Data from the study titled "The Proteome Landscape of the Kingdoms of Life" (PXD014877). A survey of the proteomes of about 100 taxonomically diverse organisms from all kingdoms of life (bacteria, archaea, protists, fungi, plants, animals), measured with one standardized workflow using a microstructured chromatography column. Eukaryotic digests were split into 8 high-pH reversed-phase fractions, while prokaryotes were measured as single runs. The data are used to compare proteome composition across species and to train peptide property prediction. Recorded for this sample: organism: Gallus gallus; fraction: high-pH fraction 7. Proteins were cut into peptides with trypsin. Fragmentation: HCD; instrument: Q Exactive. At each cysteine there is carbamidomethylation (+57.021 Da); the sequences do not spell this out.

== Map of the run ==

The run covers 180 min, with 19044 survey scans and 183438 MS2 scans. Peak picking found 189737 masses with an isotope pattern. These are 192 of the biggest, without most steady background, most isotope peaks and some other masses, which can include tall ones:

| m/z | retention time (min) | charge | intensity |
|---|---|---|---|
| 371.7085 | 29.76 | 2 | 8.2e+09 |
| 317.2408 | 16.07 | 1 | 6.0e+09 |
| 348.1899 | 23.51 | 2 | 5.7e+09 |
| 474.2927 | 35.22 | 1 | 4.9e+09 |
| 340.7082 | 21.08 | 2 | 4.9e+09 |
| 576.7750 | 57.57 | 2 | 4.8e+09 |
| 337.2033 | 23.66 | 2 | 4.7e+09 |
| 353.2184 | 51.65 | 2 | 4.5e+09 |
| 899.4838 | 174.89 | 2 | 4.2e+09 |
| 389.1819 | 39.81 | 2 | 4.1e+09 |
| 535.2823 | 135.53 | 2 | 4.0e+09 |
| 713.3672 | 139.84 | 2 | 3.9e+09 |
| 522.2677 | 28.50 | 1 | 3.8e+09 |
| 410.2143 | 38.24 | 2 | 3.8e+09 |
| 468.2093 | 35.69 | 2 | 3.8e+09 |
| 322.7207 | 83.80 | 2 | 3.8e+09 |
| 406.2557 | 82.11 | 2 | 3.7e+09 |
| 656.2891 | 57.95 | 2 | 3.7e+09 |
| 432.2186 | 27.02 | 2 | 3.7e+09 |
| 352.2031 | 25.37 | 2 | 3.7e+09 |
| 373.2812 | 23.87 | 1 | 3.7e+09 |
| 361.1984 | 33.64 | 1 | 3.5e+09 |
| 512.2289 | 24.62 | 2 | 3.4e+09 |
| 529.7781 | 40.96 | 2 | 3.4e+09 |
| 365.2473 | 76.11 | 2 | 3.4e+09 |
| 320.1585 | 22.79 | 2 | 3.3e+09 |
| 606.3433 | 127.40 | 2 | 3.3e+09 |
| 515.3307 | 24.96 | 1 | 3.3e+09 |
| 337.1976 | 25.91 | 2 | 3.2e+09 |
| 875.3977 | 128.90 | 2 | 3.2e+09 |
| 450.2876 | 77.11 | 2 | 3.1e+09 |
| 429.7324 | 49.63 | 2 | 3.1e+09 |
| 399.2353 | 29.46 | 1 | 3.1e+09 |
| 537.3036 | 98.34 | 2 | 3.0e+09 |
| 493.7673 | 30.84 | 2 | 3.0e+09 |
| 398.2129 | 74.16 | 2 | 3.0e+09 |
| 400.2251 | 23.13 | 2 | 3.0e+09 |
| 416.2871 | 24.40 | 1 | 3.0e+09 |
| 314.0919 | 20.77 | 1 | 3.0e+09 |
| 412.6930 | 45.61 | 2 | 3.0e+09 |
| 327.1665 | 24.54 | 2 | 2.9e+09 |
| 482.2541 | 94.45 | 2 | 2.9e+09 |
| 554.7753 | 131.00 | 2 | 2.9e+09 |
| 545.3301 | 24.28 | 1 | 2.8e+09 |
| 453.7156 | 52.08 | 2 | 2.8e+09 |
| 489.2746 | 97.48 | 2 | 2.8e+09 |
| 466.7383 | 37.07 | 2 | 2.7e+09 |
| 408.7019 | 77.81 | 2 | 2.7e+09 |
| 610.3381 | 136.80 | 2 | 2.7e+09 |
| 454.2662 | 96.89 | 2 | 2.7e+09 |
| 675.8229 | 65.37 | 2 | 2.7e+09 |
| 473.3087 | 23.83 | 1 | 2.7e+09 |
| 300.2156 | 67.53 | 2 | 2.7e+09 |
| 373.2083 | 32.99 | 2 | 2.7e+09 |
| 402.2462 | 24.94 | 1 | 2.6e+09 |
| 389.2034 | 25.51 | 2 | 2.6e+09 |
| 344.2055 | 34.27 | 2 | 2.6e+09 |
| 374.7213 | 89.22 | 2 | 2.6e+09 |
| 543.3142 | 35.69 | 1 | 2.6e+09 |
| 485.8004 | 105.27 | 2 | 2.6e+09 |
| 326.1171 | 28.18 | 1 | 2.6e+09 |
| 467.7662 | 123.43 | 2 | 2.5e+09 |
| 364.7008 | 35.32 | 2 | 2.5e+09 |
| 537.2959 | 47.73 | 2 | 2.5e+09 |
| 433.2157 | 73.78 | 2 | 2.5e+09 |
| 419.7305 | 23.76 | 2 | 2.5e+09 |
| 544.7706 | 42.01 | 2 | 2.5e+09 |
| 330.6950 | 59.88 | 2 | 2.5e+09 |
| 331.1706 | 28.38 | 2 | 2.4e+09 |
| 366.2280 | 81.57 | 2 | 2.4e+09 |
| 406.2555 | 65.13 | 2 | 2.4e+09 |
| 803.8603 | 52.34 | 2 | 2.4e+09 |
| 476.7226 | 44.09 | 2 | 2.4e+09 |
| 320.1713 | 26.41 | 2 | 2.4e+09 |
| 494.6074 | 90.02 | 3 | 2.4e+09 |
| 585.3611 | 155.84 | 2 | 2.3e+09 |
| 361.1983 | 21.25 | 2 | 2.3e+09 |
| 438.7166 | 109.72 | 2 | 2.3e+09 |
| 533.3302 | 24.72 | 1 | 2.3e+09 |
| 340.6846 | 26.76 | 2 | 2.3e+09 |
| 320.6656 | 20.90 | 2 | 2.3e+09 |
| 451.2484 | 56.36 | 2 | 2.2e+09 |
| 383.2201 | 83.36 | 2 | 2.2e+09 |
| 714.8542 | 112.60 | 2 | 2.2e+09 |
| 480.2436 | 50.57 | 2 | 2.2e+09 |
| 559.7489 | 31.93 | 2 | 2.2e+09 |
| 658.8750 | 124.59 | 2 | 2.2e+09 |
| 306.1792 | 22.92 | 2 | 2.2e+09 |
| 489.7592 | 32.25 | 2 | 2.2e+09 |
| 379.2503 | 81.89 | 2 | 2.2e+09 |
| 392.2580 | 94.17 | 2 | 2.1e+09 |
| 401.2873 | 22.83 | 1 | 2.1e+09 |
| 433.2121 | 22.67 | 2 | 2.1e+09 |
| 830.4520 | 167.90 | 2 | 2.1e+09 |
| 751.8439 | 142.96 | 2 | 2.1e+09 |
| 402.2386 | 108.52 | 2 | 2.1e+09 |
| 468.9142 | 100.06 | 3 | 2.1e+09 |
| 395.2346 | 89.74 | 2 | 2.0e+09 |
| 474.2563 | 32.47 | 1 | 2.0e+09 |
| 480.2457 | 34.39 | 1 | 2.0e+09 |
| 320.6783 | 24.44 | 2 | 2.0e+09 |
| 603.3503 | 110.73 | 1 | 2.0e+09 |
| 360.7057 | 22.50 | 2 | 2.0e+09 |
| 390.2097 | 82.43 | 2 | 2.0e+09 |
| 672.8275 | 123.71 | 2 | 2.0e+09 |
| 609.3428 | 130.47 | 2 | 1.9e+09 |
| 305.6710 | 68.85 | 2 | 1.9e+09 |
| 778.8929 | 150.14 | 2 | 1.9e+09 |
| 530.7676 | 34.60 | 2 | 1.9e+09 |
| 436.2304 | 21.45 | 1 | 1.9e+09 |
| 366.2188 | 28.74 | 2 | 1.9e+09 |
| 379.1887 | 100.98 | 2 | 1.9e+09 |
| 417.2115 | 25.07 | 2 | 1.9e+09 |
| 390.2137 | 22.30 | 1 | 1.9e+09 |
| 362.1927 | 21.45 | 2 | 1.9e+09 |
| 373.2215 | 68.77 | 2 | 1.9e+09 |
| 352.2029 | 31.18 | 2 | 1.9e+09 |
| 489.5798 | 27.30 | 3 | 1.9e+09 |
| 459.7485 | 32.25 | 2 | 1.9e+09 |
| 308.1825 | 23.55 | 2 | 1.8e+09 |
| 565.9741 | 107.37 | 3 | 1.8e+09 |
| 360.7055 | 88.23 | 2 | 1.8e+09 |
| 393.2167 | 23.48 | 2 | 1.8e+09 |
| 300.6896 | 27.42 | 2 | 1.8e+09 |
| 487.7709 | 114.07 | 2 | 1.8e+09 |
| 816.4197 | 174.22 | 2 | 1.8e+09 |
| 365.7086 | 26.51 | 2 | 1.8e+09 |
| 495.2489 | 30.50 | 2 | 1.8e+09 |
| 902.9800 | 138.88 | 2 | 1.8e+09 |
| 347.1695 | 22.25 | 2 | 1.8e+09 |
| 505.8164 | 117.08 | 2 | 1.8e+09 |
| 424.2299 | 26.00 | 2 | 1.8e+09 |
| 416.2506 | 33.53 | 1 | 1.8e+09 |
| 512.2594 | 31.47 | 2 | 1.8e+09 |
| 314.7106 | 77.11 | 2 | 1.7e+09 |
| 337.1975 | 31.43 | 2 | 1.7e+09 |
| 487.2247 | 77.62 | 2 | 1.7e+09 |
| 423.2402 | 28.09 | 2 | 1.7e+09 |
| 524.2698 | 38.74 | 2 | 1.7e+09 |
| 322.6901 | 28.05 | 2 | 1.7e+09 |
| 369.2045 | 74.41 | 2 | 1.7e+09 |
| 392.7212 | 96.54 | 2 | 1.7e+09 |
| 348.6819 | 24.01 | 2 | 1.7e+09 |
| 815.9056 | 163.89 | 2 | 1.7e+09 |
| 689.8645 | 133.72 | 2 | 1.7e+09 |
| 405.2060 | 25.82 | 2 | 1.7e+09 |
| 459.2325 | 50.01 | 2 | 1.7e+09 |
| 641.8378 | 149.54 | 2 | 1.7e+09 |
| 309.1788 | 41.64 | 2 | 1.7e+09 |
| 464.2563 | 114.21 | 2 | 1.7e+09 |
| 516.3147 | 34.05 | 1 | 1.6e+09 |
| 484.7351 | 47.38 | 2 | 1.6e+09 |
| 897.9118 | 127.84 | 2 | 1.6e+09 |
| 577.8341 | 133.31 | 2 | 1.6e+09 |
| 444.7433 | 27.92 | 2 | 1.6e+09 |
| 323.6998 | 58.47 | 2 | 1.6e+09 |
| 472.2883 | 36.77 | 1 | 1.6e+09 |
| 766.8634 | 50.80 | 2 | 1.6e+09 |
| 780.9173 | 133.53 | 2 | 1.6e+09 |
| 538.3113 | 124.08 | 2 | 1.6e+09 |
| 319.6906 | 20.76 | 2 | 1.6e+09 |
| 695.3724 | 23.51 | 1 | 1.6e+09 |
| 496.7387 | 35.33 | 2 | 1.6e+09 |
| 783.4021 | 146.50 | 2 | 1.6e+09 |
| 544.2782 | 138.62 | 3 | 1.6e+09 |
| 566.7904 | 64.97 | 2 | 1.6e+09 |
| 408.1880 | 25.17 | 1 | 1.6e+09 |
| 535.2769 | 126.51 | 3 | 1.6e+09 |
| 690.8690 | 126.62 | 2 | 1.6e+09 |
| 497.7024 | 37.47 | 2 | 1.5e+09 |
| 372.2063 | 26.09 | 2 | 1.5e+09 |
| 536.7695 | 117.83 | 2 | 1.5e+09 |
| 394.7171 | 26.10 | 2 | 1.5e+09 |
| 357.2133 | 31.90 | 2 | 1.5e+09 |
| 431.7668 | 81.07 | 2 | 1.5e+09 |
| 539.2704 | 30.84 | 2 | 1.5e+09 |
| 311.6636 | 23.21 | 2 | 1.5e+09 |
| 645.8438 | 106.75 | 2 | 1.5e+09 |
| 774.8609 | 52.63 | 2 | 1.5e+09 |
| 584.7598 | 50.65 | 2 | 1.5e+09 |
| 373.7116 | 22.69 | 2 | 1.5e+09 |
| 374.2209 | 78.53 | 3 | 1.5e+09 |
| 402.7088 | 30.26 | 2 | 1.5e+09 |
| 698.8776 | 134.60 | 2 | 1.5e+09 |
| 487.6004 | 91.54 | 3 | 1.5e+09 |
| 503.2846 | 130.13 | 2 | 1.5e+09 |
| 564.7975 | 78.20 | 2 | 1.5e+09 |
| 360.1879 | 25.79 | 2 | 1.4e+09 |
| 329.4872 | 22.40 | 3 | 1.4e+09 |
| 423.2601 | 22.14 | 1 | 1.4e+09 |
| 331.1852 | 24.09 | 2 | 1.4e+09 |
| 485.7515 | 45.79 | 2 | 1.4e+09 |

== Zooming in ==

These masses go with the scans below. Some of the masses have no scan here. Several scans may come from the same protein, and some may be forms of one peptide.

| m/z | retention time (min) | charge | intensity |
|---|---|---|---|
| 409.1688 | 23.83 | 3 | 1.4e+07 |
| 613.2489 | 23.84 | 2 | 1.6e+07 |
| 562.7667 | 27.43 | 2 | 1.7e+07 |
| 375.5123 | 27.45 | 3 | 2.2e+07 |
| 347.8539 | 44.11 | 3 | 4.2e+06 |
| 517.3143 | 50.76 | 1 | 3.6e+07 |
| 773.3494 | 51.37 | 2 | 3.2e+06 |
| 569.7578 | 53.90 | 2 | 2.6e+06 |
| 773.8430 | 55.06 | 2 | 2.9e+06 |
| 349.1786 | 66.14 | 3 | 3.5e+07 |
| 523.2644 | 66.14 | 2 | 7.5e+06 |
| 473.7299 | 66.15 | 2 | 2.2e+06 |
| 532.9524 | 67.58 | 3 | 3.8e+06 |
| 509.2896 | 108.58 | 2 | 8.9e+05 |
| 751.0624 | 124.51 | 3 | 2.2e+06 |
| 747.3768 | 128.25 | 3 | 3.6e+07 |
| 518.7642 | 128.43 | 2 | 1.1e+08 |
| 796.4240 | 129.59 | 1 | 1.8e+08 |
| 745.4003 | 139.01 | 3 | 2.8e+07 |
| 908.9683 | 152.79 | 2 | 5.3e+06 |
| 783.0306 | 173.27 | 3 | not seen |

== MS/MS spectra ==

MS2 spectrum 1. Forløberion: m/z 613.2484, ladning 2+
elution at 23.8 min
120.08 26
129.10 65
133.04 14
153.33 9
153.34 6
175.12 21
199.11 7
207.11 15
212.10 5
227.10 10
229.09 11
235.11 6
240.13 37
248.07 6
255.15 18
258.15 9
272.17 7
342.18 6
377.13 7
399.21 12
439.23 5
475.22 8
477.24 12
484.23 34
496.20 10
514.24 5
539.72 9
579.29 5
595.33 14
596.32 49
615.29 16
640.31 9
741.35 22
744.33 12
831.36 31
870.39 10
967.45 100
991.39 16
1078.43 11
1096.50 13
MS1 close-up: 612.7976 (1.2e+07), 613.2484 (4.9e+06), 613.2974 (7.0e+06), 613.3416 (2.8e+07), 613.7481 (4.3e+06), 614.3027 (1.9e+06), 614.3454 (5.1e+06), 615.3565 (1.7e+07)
Leading candidate: FSCSETDSHR (prob. 0.99)
Protein: carnitine O-palmitoyltransferase (CPT1A, Q6B842)
Annotated peaks:
120.08 26 (imm. F)
129.10 65 (?)
133.04 14 (imm. C(cam))
153.33 9 (?)
153.34 6 (?)
175.12 21 (y1)
199.11 7 (?)
207.11 15 (a2)
212.10 5 (?)
227.10 10 (?)
229.09 11 (?)
235.11 6 (b2)
240.13 37 (?)
248.07 6 (?)
255.15 18 (?)
258.15 9 (?)
272.17 7 (?)
342.18 6 (?)
377.13 7 (b3-H2O)
399.21 12 (y3)
439.23 5 (?)
475.22 8 (?)
477.24 12 (?)
484.23 34 (?)
496.20 10 (y8++)
514.24 5 (y4)
539.72 9 (y9++)
579.29 5 (?)
595.33 14 (?)
596.32 49 (?)
615.29 16 (y5)
640.31 9 (?)
741.35 22 (?)
744.33 12 (y6)
831.36 31 (y7)
870.39 10 (?)
967.45 100 (?)
991.39 16 (y8)
1078.43 11 (y9)
1096.50 13 (?)

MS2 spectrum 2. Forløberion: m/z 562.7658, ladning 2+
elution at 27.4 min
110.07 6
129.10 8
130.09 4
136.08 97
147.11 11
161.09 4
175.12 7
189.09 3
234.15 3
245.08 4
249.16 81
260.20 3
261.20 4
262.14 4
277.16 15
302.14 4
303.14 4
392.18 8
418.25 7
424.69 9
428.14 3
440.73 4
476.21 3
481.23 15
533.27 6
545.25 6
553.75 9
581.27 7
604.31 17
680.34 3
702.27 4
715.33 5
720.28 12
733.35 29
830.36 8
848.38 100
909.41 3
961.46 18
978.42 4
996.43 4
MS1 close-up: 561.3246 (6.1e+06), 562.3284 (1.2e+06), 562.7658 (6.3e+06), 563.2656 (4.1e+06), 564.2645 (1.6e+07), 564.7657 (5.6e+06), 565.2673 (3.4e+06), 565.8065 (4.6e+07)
Leading candidate: YLDEADRDK (prob. 0.99)
Protein: High mobility group protein 20A (HMG20A, Q5ZKF4)
Annotated peaks:
110.07 6 (?)
129.10 8 (y1-H2O)
130.09 4 (y1-NH3)
136.08 97 (imm. Y)
147.11 11 (y1)
161.09 4 (?)
175.12 7 (?)
189.09 3 (?)
234.15 3 (?)
245.08 4 (internal DE)
249.16 81 (a2)
260.20 3 (?)
261.20 4 (?)
262.14 4 (y2)
277.16 15 (b2)
302.14 4 (?)
303.14 4 (?)
392.18 8 (b3)
418.25 7 (?)
424.69 9 (y7++)
428.14 3 (?)
440.73 4 (?)
476.21 3 (?)
481.23 15 (y8++)
533.27 6 (y4)
545.25 6 (?)
553.75 9 (?)
581.27 7 (?)
604.31 17 (y5)
680.34 3 (?)
702.27 4 (?)
715.33 5 (y6-H2O)
720.28 12 (?)
733.35 29 (y6)
830.36 8 (y7-H2O)
848.38 100 (y7)
909.41 3 (?)
961.46 18 (y8)
978.42 4 (b8)
996.43 4 (?)

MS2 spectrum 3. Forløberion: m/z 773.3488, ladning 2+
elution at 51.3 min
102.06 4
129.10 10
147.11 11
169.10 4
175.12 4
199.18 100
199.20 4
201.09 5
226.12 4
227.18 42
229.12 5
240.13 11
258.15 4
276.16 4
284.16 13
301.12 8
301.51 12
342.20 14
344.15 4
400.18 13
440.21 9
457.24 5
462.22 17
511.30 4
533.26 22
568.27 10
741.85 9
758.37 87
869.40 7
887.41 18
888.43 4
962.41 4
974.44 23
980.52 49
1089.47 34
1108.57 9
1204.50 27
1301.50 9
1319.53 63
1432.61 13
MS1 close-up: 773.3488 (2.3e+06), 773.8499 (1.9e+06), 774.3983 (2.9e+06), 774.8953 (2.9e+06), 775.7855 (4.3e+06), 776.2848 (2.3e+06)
Leading candidate: ILDDDSEPQAGEEK (prob. 0.99)
Protein: carnitine O-palmitoyltransferase (CPT1A, Q6B842)
Annotated peaks:
102.06 4 (imm. E)
129.10 10 (y1-H2O)
147.11 11 (y1)
169.10 4 (?)
175.12 4 (?)
199.18 100 (a2)
199.20 4 (?)
201.09 5 (?)
226.12 4 (internal PQ)
227.18 42 (b2)
229.12 5 (internal LD)
240.13 11 (?)
258.15 4 (y2-H2O)
276.16 4 (y2)
284.16 13 (?)
301.12 8 (?)
301.51 12 (?)
342.20 14 (b3)
344.15 4 (internal LDD)
400.18 13 (?)
440.21 9 (?)
457.24 5 (b4)
462.22 17 (y4)
511.30 4 (?)
533.26 22 (y5)
568.27 10 (?)
741.85 9 (?)
758.37 87 (y7)
869.40 7 (y8-H2O)
887.41 18 (y8)
888.43 4 (?)
962.41 4 (?)
974.44 23 (y9)
980.52 49 (?)
1089.47 34 (y10)
1108.57 9 (?)
1204.50 27 (y11)
1301.50 9 (y12-H2O)
1319.53 63 (y12)
1432.61 13 (y13)

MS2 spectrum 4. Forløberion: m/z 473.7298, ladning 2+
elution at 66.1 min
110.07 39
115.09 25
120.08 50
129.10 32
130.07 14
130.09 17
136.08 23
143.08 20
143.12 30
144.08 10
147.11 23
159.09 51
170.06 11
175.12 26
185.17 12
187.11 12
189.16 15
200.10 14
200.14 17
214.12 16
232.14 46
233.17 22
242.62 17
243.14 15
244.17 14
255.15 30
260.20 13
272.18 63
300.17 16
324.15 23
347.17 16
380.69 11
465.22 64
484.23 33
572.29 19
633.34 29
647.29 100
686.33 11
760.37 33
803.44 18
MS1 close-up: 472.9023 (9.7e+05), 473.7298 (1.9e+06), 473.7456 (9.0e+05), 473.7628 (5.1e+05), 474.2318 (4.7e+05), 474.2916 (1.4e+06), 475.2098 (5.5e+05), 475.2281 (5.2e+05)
Leading candidate: WLYHDGR (prob. 0.98)
Protein: carnitine O-palmitoyltransferase (CPT1A, Q6B842)
Annotated peaks:
110.07 39 (imm. H)
115.09 25 (?)
120.08 50 (?)
129.10 32 (?)
130.07 14 (?)
130.09 17 (?)
136.08 23 (imm. Y)
143.08 20 (?)
143.12 30 (?)
144.08 10 (?)
147.11 23 (?)
159.09 51 (imm. W)
170.06 11 (?)
175.12 26 (y1)
185.17 12 (?)
187.11 12 (?)
189.16 15 (?)
200.10 14 (?)
200.14 17 (?)
214.12 16 (?)
232.14 46 (y2)
233.17 22 (?)
242.62 17 (y4++)
243.14 15 (?)
244.17 14 (?)
255.15 30 (?)
260.20 13 (?)
272.18 63 (a2)
300.17 16 (b2)
324.15 23 (y5++)
347.17 16 (y3)
380.69 11 (y6++)
465.22 64 (p-NH3++)
484.23 33 (y4)
572.29 19 (?)
633.34 29 (?)
647.29 100 (y5)
686.33 11 (?)
760.37 33 (y6)
803.44 18 (?)

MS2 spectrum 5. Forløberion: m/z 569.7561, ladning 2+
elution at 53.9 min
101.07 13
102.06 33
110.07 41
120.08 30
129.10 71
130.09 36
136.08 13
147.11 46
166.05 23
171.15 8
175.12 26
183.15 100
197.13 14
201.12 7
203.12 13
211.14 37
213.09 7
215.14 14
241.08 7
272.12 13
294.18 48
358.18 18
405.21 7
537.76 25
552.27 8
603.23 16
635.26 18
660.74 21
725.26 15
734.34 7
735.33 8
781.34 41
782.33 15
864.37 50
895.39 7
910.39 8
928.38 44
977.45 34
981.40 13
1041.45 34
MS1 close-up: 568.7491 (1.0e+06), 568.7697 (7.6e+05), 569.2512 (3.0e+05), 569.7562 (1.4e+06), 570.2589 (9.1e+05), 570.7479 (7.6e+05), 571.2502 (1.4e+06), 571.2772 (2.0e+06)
Leading candidate: PLM[+15.9949]NDEEFK (prob. 0.99)
Protein: carnitine O-palmitoyltransferase (CPT1A, Q6B842)
Annotated peaks:
101.07 13 (?)
102.06 33 (imm. E)
110.07 41 (?)
120.08 30 (imm. F)
129.10 71 (y1-H2O)
130.09 36 (y1-NH3)
136.08 13 (?)
147.11 46 (y1)
166.05 23 (?)
171.15 8 (?)
175.12 26 (?)
183.15 100 (a2)
197.13 14 (?)
201.12 7 (?)
203.12 13 (?)
211.14 37 (b2)
213.09 7 (?)
215.14 14 (?)
241.08 7 (?)
272.12 13 (?)
294.18 48 (y2)
358.18 18 (b3)
405.21 7 (y3-H2O)
537.76 25 (p-CH4SO++)
552.27 8 (y4)
603.23 16 (?)
635.26 18 (?)
660.74 21 (?)
725.26 15 (?)
734.34 7 (?)
735.33 8 (?)
781.34 41 (y6)
782.33 15 (?)
864.37 50 (y7-CH4SO)
895.39 7 (?)
910.39 8 (?)
928.38 44 (y7)
977.45 34 (?)
981.40 13 (?)
1041.45 34 (y8)

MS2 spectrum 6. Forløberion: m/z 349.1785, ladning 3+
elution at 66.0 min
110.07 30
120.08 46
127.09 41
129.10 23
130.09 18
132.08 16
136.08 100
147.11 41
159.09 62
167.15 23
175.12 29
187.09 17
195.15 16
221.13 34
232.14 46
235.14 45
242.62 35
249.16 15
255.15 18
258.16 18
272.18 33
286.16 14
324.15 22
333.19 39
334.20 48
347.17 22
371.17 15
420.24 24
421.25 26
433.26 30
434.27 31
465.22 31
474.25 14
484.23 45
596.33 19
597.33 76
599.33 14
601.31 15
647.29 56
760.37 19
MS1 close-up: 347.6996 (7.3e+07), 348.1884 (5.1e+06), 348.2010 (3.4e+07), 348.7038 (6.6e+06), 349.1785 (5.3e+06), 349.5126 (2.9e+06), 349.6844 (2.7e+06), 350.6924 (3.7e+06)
Against scan 4, this peptide measures about 99.07 Da heavier. The two peak together, so the shorter may have broken off the longer in the ion source. The peaks in common include that scan's y1, y2, y3, y4, y4++, y5, y5++ and y6.
Leading candidate: VWLYHDGR (prob. 0.99)
Protein: carnitine O-palmitoyltransferase (CPT1A, Q6B842)
Annotated peaks:
110.07 30 (imm. H)
120.08 46 (?)
127.09 41 (?)
129.10 23 (?)
130.09 18 (?)
132.08 16 (?)
136.08 100 (imm. Y)
147.11 41 (?)
159.09 62 (imm. W)
167.15 23 (?)
175.12 29 (y1)
187.09 17 (?)
195.15 16 (?)
221.13 34 (?)
232.14 46 (y2)
235.14 45 (?)
242.62 35 (y4++)
249.16 15 (?)
255.15 18 (?)
258.16 18 (a2)
272.18 33 (?)
286.16 14 (b2)
324.15 22 (y5++)
333.19 39 (?)
334.20 48 (?)
347.17 22 (y3)
371.17 15 (?)
420.24 24 (?)
421.25 26 (?)
433.26 30 (?)
434.27 31 (?)
465.22 31 (y7-NH3++)
474.25 14 (?)
484.23 45 (y4)
596.33 19 (?)
597.33 76 (?)
599.33 14 (?)
601.31 15 (?)
647.29 56 (y5)
760.37 19 (y6)

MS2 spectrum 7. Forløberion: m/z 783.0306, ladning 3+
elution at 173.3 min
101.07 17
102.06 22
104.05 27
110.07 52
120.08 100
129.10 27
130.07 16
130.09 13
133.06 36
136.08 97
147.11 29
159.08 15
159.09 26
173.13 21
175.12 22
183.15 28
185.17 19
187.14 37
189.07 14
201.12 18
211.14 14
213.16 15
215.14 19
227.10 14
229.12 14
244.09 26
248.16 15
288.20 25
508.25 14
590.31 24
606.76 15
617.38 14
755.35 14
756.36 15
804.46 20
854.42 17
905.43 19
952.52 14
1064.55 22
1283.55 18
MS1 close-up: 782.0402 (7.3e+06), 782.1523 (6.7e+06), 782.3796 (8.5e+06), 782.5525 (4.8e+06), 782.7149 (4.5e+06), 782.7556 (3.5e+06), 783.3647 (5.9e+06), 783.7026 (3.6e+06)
Leading candidate: MGLNAEHSWADAPIVGHLWEN (prob. 0.90)
Protein: carnitine O-palmitoyltransferase (CPT1A, Q6B842)
Annotated peaks:
101.07 17 (?)
102.06 22 (imm. E)
104.05 27 (imm. M)
110.07 52 (imm. H)
120.08 100 (?)
129.10 27 (?)
130.07 16 (?)
130.09 13 (?)
133.06 36 (y1)
136.08 97 (?)
147.11 29 (?)
159.08 15 (?)
159.09 26 (imm. W)
173.13 21 (?)
175.12 22 (?)
183.15 28 (?)
185.17 19 (?)
187.14 37 (?)
189.07 14 (b2)
201.12 18 (?)
211.14 14 (?)
213.16 15 (?)
215.14 19 (?)
227.10 14 (?)
229.12 14 (?)
244.09 26 (y2-H2O)
248.16 15 (?)
288.20 25 (?)
508.25 14 (?)
590.31 24 (?)
606.76 15 (b11++)
617.38 14 (internal PIVGHL)
755.35 14 (y6)
756.36 15 (?)
804.46 20 (?)
854.42 17 (y7)
905.43 19 (?)
952.52 14 (?)
1064.55 22 (y9)
1283.55 18 (b12)

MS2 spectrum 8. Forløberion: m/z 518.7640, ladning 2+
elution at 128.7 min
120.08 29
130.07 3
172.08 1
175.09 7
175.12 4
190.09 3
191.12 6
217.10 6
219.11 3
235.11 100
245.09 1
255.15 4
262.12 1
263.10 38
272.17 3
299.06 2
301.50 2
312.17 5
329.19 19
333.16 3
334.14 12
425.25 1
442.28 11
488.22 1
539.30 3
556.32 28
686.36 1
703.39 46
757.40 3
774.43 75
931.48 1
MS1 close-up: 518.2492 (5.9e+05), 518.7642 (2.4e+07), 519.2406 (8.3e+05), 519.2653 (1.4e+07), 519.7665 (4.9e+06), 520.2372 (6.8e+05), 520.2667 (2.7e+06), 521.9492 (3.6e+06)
Leading candidate: DFAFNLGPR (prob. 0.99)
Protein: carnitine O-palmitoyltransferase (CPT1A, Q6B842)
Annotated peaks:
120.08 29 (imm. F)
130.07 3 (?)
172.08 1 (?)
175.09 7 (?)
175.12 4 (y1)
190.09 3 (?)
191.12 6 (internal FA-CO)
217.10 6 (?)
219.11 3 (internal FA)
235.11 100 (a2)
245.09 1 (b2-H2O)
255.15 4 (y2-NH3)
262.12 1 (internal FN)
263.10 38 (b2)
272.17 3 (y2)
299.06 2 (?)
301.50 2 (?)
312.17 5 (y3-NH3)
329.19 19 (y3)
333.16 3 (internal AFN)
334.14 12 (b3)
425.25 1 (y4-NH3)
442.28 11 (y4)
488.22 1 (?)
539.30 3 (y5-NH3)
556.32 28 (y5)
686.36 1 (y6-NH3)
703.39 46 (y6)
757.40 3 (y7-NH3)
774.43 75 (y7)
931.48 1 (?)

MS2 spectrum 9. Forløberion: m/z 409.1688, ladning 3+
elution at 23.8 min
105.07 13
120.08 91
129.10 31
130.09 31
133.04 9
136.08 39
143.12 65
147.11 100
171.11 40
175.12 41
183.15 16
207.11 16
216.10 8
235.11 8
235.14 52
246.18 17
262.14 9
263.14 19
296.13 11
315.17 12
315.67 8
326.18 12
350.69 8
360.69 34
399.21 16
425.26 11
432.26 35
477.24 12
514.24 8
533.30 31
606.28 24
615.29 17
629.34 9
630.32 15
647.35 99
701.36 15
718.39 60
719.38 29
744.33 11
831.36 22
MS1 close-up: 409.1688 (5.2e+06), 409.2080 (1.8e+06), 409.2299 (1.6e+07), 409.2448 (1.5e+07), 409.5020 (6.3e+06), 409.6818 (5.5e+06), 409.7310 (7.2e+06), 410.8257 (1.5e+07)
Same neutral mass as scan 1, at another charge and at about the same time. Recurring here: that scan's b2, y1, y3, y4, y5, y6 and y7.
Leading candidate: FSCSETDSHR (prob. 0.99)
Protein: carnitine O-palmitoyltransferase (CPT1A, Q6B842)
Annotated peaks:
105.07 13 (?)
120.08 91 (imm. F)
129.10 31 (?)
130.09 31 (?)
133.04 9 (imm. C(cam))
136.08 39 (?)
143.12 65 (?)
147.11 100 (?)
171.11 40 (?)
175.12 41 (y1)
183.15 16 (?)
207.11 16 (a2)
216.10 8 (?)
235.11 8 (b2)
235.14 52 (?)
246.18 17 (?)
262.14 9 (?)
263.14 19 (?)
296.13 11 (?)
315.17 12 (?)
315.67 8 (?)
326.18 12 (?)
350.69 8 (?)
360.69 34 (?)
399.21 16 (y3)
425.26 11 (?)
432.26 35 (?)
477.24 12 (?)
514.24 8 (y4)
533.30 31 (?)
606.28 24 (?)
615.29 17 (y5)
629.34 9 (?)
630.32 15 (?)
647.35 99 (?)
701.36 15 (?)
718.39 60 (?)
719.38 29 (?)
744.33 11 (y6)
831.36 22 (y7)

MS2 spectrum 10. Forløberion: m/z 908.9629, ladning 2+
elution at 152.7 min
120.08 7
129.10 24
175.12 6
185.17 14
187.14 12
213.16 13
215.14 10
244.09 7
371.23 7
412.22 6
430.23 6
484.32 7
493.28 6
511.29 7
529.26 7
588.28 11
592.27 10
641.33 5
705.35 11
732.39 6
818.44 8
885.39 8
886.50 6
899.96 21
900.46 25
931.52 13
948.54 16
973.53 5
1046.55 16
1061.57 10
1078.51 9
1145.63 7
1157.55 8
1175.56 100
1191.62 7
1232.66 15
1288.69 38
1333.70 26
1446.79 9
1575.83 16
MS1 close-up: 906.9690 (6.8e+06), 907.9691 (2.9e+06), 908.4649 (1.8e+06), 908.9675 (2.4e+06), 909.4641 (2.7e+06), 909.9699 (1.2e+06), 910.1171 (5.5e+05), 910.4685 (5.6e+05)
Leading candidate: LVAGSTLPPLFADEDGSK (prob. 0.60)
Protein: High mobility group protein 20A (HMG20A, Q5ZKF4), if the peptide is right
Annotated peaks:
120.08 7 (imm. F)
129.10 24 (y1-H2O)
175.12 6 (?)
185.17 14 (a2)
187.14 12 (?)
213.16 13 (b2)
215.14 10 (?)
244.09 7 (?)
371.23 7 (?)
412.22 6 (?)
430.23 6 (?)
484.32 7 (?)
493.28 6 (?)
511.29 7 (b6-H2O)
529.26 7 (?)
588.28 11 (y11++)
592.27 10 (?)
641.33 5 (internal PPLFAD)
705.35 11 (?)
732.39 6 (?)
818.44 8 (?)
885.39 8 (?)
886.50 6 (?)
899.96 21 (p-H2O++)
900.46 25 (p-NH3++)
931.52 13 (?)
948.54 16 (?)
973.53 5 (?)
1046.55 16 (?)
1061.57 10 (?)
1078.51 9 (y10)
1145.63 7 (?)
1157.55 8 (y11-H2O)
1175.56 100 (y11)
1191.62 7 (?)
1232.66 15 (?)
1288.69 38 (?)
1333.70 26 (?)
1446.79 9 (?)
1575.83 16 (?)

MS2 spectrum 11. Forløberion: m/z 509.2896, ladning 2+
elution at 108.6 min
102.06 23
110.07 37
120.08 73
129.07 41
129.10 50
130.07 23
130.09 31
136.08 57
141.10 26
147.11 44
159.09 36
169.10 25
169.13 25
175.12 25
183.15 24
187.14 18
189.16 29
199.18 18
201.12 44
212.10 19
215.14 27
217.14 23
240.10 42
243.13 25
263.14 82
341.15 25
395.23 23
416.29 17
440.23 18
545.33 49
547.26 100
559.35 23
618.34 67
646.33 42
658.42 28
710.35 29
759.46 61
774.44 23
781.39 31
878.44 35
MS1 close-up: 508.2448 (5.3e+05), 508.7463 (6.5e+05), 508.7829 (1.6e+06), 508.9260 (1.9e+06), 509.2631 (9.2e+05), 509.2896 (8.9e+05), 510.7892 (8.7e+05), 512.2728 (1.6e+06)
Leading candidate: no confident match
Seems to contain ions of: FRENVPAWETFK (3+, m/z 508.59): 147.11 [y1]; 395.23 [y3]; 547.26 [b4]; 646.33 [b5]; 710.35 [y5]; 781.39 [y6]; 878.44 [y7]

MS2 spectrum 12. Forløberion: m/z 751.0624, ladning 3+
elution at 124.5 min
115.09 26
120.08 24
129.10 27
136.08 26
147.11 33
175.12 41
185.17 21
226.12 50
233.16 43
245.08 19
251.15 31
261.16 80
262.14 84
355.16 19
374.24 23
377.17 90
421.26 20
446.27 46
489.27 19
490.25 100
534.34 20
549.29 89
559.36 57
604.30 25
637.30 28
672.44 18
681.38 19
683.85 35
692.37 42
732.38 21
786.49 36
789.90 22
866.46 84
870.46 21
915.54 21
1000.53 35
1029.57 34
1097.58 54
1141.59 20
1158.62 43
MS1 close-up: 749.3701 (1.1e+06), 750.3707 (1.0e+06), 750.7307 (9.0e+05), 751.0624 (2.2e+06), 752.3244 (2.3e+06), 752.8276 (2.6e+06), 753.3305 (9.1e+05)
Leading candidate: LHGIIM[+15.9949]ANPQENENLIATVR as its M+2 isotope (prob. 0.99)
Protein: High mobility group protein 20A (HMG20A, Q5ZKF4)
Annotated peaks:
115.09 26 (?)
120.08 24 (?)
129.10 27 (?)
136.08 26 (?)
147.11 33 (?)
175.12 41 (y1)
185.17 21 (?)
226.12 50 (?)
233.16 43 (?)
245.08 19 (?)
251.15 31 (b2)
261.16 80 (?)
262.14 84 (?)
355.16 19 (internal PQE)
374.24 23 (?)
377.17 90 (?)
421.26 20 (b4)
446.27 46 (y4)
489.27 19 (?)
490.25 100 (?)
534.34 20 (b5)
549.29 89 (?)
559.36 57 (y5)
604.30 25 (?)
637.30 28 (?)
672.44 18 (y6)
681.38 19 (b6)
683.85 35 (y12-NH3++)
692.37 42 (y12++)
732.38 21 (?)
786.49 36 (y7)
789.90 22 (?)
866.46 84 (b8)
870.46 21 (?)
915.54 21 (y8)
1000.53 35 (?)
1029.57 34 (y9)
1097.58 54 (?)
1141.59 20 (y10-NH3)
1158.62 43 (y10)

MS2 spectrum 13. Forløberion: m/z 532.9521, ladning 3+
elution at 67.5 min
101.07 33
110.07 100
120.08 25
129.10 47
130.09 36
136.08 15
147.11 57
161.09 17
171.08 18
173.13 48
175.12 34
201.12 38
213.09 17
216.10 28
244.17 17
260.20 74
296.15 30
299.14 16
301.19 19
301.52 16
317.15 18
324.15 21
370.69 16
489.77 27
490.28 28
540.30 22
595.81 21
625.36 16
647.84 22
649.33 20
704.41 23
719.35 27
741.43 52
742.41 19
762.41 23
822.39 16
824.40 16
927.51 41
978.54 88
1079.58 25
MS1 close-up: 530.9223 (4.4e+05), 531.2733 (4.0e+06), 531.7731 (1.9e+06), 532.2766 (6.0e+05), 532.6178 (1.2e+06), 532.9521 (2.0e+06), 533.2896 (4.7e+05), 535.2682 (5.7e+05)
Leading candidate: LSTSQTPQQHIDLK as its M+1 isotope (prob. 0.99)
Protein: carnitine O-palmitoyltransferase (CPT1A, Q6B842)
Annotated peaks:
101.07 33 (imm. Q)
110.07 100 (imm. H)
120.08 25 (?)
129.10 47 (y1-H2O)
130.09 36 (y1-NH3)
136.08 15 (?)
147.11 57 (y1)
161.09 17 (?)
171.08 18 (?)
173.13 48 (a2)
175.12 34 (?)
201.12 38 (b2)
213.09 17 (?)
216.10 28 (internal SQ)
244.17 17 (?)
260.20 74 (y2)
296.15 30 (?)
299.14 16 (internal TSQ-H2O)
301.19 19 (?)
301.52 16 (?)
317.15 18 (internal TSQ)
324.15 21 (?)
370.69 16 (?)
489.77 27 (y8++)
490.28 28 (?)
540.30 22 (y9++)
595.81 21 (y10-NH3++)
625.36 16 (y5)
647.84 22 (y11++)
649.33 20 (?)
704.41 23 (?)
719.35 27 (internal PQQHID)
741.43 52 (?)
742.41 19 (?)
762.41 23 (?)
822.39 16 (?)
824.40 16 (?)
927.51 41 (?)
978.54 88 (y8)
1079.58 25 (y9)

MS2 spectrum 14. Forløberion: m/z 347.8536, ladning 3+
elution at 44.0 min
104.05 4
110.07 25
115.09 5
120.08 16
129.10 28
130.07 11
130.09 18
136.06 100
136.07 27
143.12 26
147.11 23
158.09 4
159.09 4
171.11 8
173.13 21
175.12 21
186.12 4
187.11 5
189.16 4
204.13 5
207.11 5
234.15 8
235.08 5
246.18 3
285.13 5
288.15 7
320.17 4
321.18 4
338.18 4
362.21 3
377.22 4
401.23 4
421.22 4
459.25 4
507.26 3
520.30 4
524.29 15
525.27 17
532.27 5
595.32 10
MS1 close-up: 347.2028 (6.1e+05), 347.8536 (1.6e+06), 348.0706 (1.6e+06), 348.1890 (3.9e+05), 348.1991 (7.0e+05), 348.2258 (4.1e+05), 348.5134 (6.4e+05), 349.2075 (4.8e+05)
Leading candidate: SIHFHVSSK (prob. 0.99)
Protein: carnitine O-palmitoyltransferase (CPT1A, Q6B842)
Annotated peaks:
104.05 4 (?)
110.07 25 (imm. H)
115.09 5 (?)
120.08 16 (imm. F)
129.10 28 (y1-H2O)
130.07 11 (?)
130.09 18 (y1-NH3)
136.06 100 (?)
136.07 27 (?)
143.12 26 (?)
147.11 23 (y1)
158.09 4 (?)
159.09 4 (?)
171.11 8 (?)
173.13 21 (a2)
175.12 21 (?)
186.12 4 (?)
187.11 5 (?)
189.16 4 (?)
204.13 5 (?)
207.11 5 (?)
234.15 8 (y2)
235.08 5 (?)
246.18 3 (?)
285.13 5 (?)
288.15 7 (?)
320.17 4 (b3-H2O)
321.18 4 (y3)
338.18 4 (b3)
362.21 3 (?)
377.22 4 (?)
401.23 4 (?)
421.22 4 (y7++)
459.25 4 (?)
507.26 3 (?)
520.30 4 (?)
524.29 15 (?)
525.27 17 (?)
532.27 5 (?)
595.32 10 (?)

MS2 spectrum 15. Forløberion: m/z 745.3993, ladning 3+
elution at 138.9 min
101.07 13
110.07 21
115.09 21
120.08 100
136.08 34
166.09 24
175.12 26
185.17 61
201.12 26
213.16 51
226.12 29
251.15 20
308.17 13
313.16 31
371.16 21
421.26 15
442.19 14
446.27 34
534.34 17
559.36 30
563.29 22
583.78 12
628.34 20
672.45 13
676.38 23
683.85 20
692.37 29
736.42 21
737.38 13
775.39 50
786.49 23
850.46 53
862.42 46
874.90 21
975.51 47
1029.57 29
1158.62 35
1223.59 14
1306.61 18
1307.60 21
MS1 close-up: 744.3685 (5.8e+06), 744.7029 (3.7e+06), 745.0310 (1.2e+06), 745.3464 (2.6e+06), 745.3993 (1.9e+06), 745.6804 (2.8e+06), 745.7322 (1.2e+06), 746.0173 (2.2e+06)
Leading candidate: LHGIIMANPQENENLIATVR as its M+1 isotope (prob. 0.99)
Protein: High mobility group protein 20A (HMG20A, Q5ZKF4)
Annotated peaks:
101.07 13 (imm. Q)
110.07 21 (imm. H)
115.09 21 (?)
120.08 100 (?)
136.08 34 (?)
166.09 24 (?)
175.12 26 (y1)
185.17 61 (?)
201.12 26 (?)
213.16 51 (?)
226.12 29 (?)
251.15 20 (b2)
308.17 13 (b3)
313.16 31 (?)
371.16 21 (?)
421.26 15 (b4)
442.19 14 (?)
446.27 34 (y4)
534.34 17 (b5)
559.36 30 (y5)
563.29 22 (?)
583.78 12 (?)
628.34 20 (?)
672.45 13 (y6)
676.38 23 (?)
683.85 20 (y12-NH3++)
692.37 29 (y12++)
736.42 21 (b7)
737.38 13 (?)
775.39 50 (?)
786.49 23 (y7)
850.46 53 (b8)
862.42 46 (?)
874.90 21 (?)
975.51 47 (?)
1029.57 29 (y9)
1158.62 35 (y10)
1223.59 14 (?)
1306.61 18 (?)
1307.60 21 (?)

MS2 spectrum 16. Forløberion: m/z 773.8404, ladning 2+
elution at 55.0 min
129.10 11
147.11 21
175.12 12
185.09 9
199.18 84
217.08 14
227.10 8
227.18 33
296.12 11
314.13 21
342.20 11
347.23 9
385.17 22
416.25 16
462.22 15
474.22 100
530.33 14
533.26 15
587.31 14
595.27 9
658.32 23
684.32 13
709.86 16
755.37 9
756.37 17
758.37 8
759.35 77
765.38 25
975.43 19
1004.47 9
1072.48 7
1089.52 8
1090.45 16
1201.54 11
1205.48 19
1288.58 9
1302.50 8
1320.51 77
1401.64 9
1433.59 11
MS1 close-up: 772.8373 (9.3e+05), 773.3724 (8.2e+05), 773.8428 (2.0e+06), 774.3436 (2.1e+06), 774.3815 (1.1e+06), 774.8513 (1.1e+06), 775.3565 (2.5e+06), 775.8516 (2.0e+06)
Relative to scan 3, the neutral mass is about 0.98 Da heavier. The peaks in common include scan 3's b2, b3, y1, y4 and y5. Moved by the same mass: scan 3's y7 to 759.35, y9 to 975.43, y10 to 1090.45, y11 to 1205.48, y12 to 1320.51.
Leading candidate: ILDDDSEPQ[+0.9840]AGEEK (prob. 0.98)
Protein: carnitine O-palmitoyltransferase (CPT1A, Q6B842)
Annotated peaks:
129.10 11 (y1-H2O)
147.11 21 (y1)
175.12 12 (?)
185.09 9 (?)
199.18 84 (a2)
217.08 14 (internal SE)
227.10 8 (internal EP)
227.18 33 (b2)
296.12 11 (internal SEP-H2O)
314.13 21 (internal SEP)
342.20 11 (b3)
347.23 9 (?)
385.17 22 (?)
416.25 16 (?)
462.22 15 (y4)
474.22 100 (?)
530.33 14 (?)
533.26 15 (y5)
587.31 14 (?)
595.27 9 (?)
658.32 23 (?)
684.32 13 (?)
709.86 16 (?)
755.37 9 (?)
756.37 17 (?)
758.37 8 (?)
759.35 77 (y7)
765.38 25 (?)
975.43 19 (y9)
1004.47 9 (?)
1072.48 7 (?)
1089.52 8 (?)
1090.45 16 (y10)
1201.54 11 (?)
1205.48 19 (y11)
1288.58 9 (?)
1302.50 8 (y12-H2O)
1320.51 77 (y12)
1401.64 9 (?)
1433.59 11 (y13)

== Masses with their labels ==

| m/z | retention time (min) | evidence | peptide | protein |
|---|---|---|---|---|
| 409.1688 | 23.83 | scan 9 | FSCSETDSHR | CPT1A |
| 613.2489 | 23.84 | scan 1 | FSCSETDSHR | CPT1A |
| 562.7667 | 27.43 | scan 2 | YLDEADRDK | HMG20A |
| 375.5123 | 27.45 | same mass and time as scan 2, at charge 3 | YLDEADRDK | HMG20A |
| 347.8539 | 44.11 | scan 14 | SIHFHVSSK | CPT1A |
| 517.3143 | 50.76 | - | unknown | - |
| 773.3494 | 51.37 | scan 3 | ILDDDSEPQAGEEK | CPT1A |
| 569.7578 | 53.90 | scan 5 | PLM[+15.9949]NDEEFK | CPT1A |
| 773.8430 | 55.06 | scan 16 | ILDDDSEPQ[+0.9840]AGEEK | CPT1A |
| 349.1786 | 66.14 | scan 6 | VWLYHDGR | CPT1A |
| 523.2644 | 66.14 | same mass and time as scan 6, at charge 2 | VWLYHDGR | CPT1A |
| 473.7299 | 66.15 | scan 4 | WLYHDGR | CPT1A |
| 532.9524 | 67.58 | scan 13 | LSTSQTPQQHIDLK as its M+1 isotope | CPT1A |
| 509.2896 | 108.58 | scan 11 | unknown | - |
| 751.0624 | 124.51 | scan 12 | LHGIIM[+15.9949]ANPQENENLIATVR as its M+2 isotope | HMG20A |
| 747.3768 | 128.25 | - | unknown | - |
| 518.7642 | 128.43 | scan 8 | DFAFNLGPR | CPT1A |
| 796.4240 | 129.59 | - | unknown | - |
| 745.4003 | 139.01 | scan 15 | LHGIIMANPQENENLIATVR as its M+1 isotope | HMG20A |
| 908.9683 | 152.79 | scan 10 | LVAGSTLPPLFADEDGSK (uncertain) | HMG20A, if the peptide is right |
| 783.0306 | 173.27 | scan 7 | MGLNAEHSWADAPIVGHLWEN | CPT1A |

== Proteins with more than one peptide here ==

- Scans 1, 3, 4, 5, 6, 7, 8, 9, 13, 14 and 16: 9 peptides of carnitine O-palmitoyltransferase (CPT1A, Q6B842). These scans cover residues 192-200, 208-216, 345-352, 366-379, 467-487, 684-697 and 728-746 of its 770 residues.
- Scans 2, 12 and 15: 2 peptides of High mobility group protein 20A (HMG20A, Q5ZKF4). These scans cover residues 153-161 and 321-340 of its 348 residues. Scan 10 may belong here too.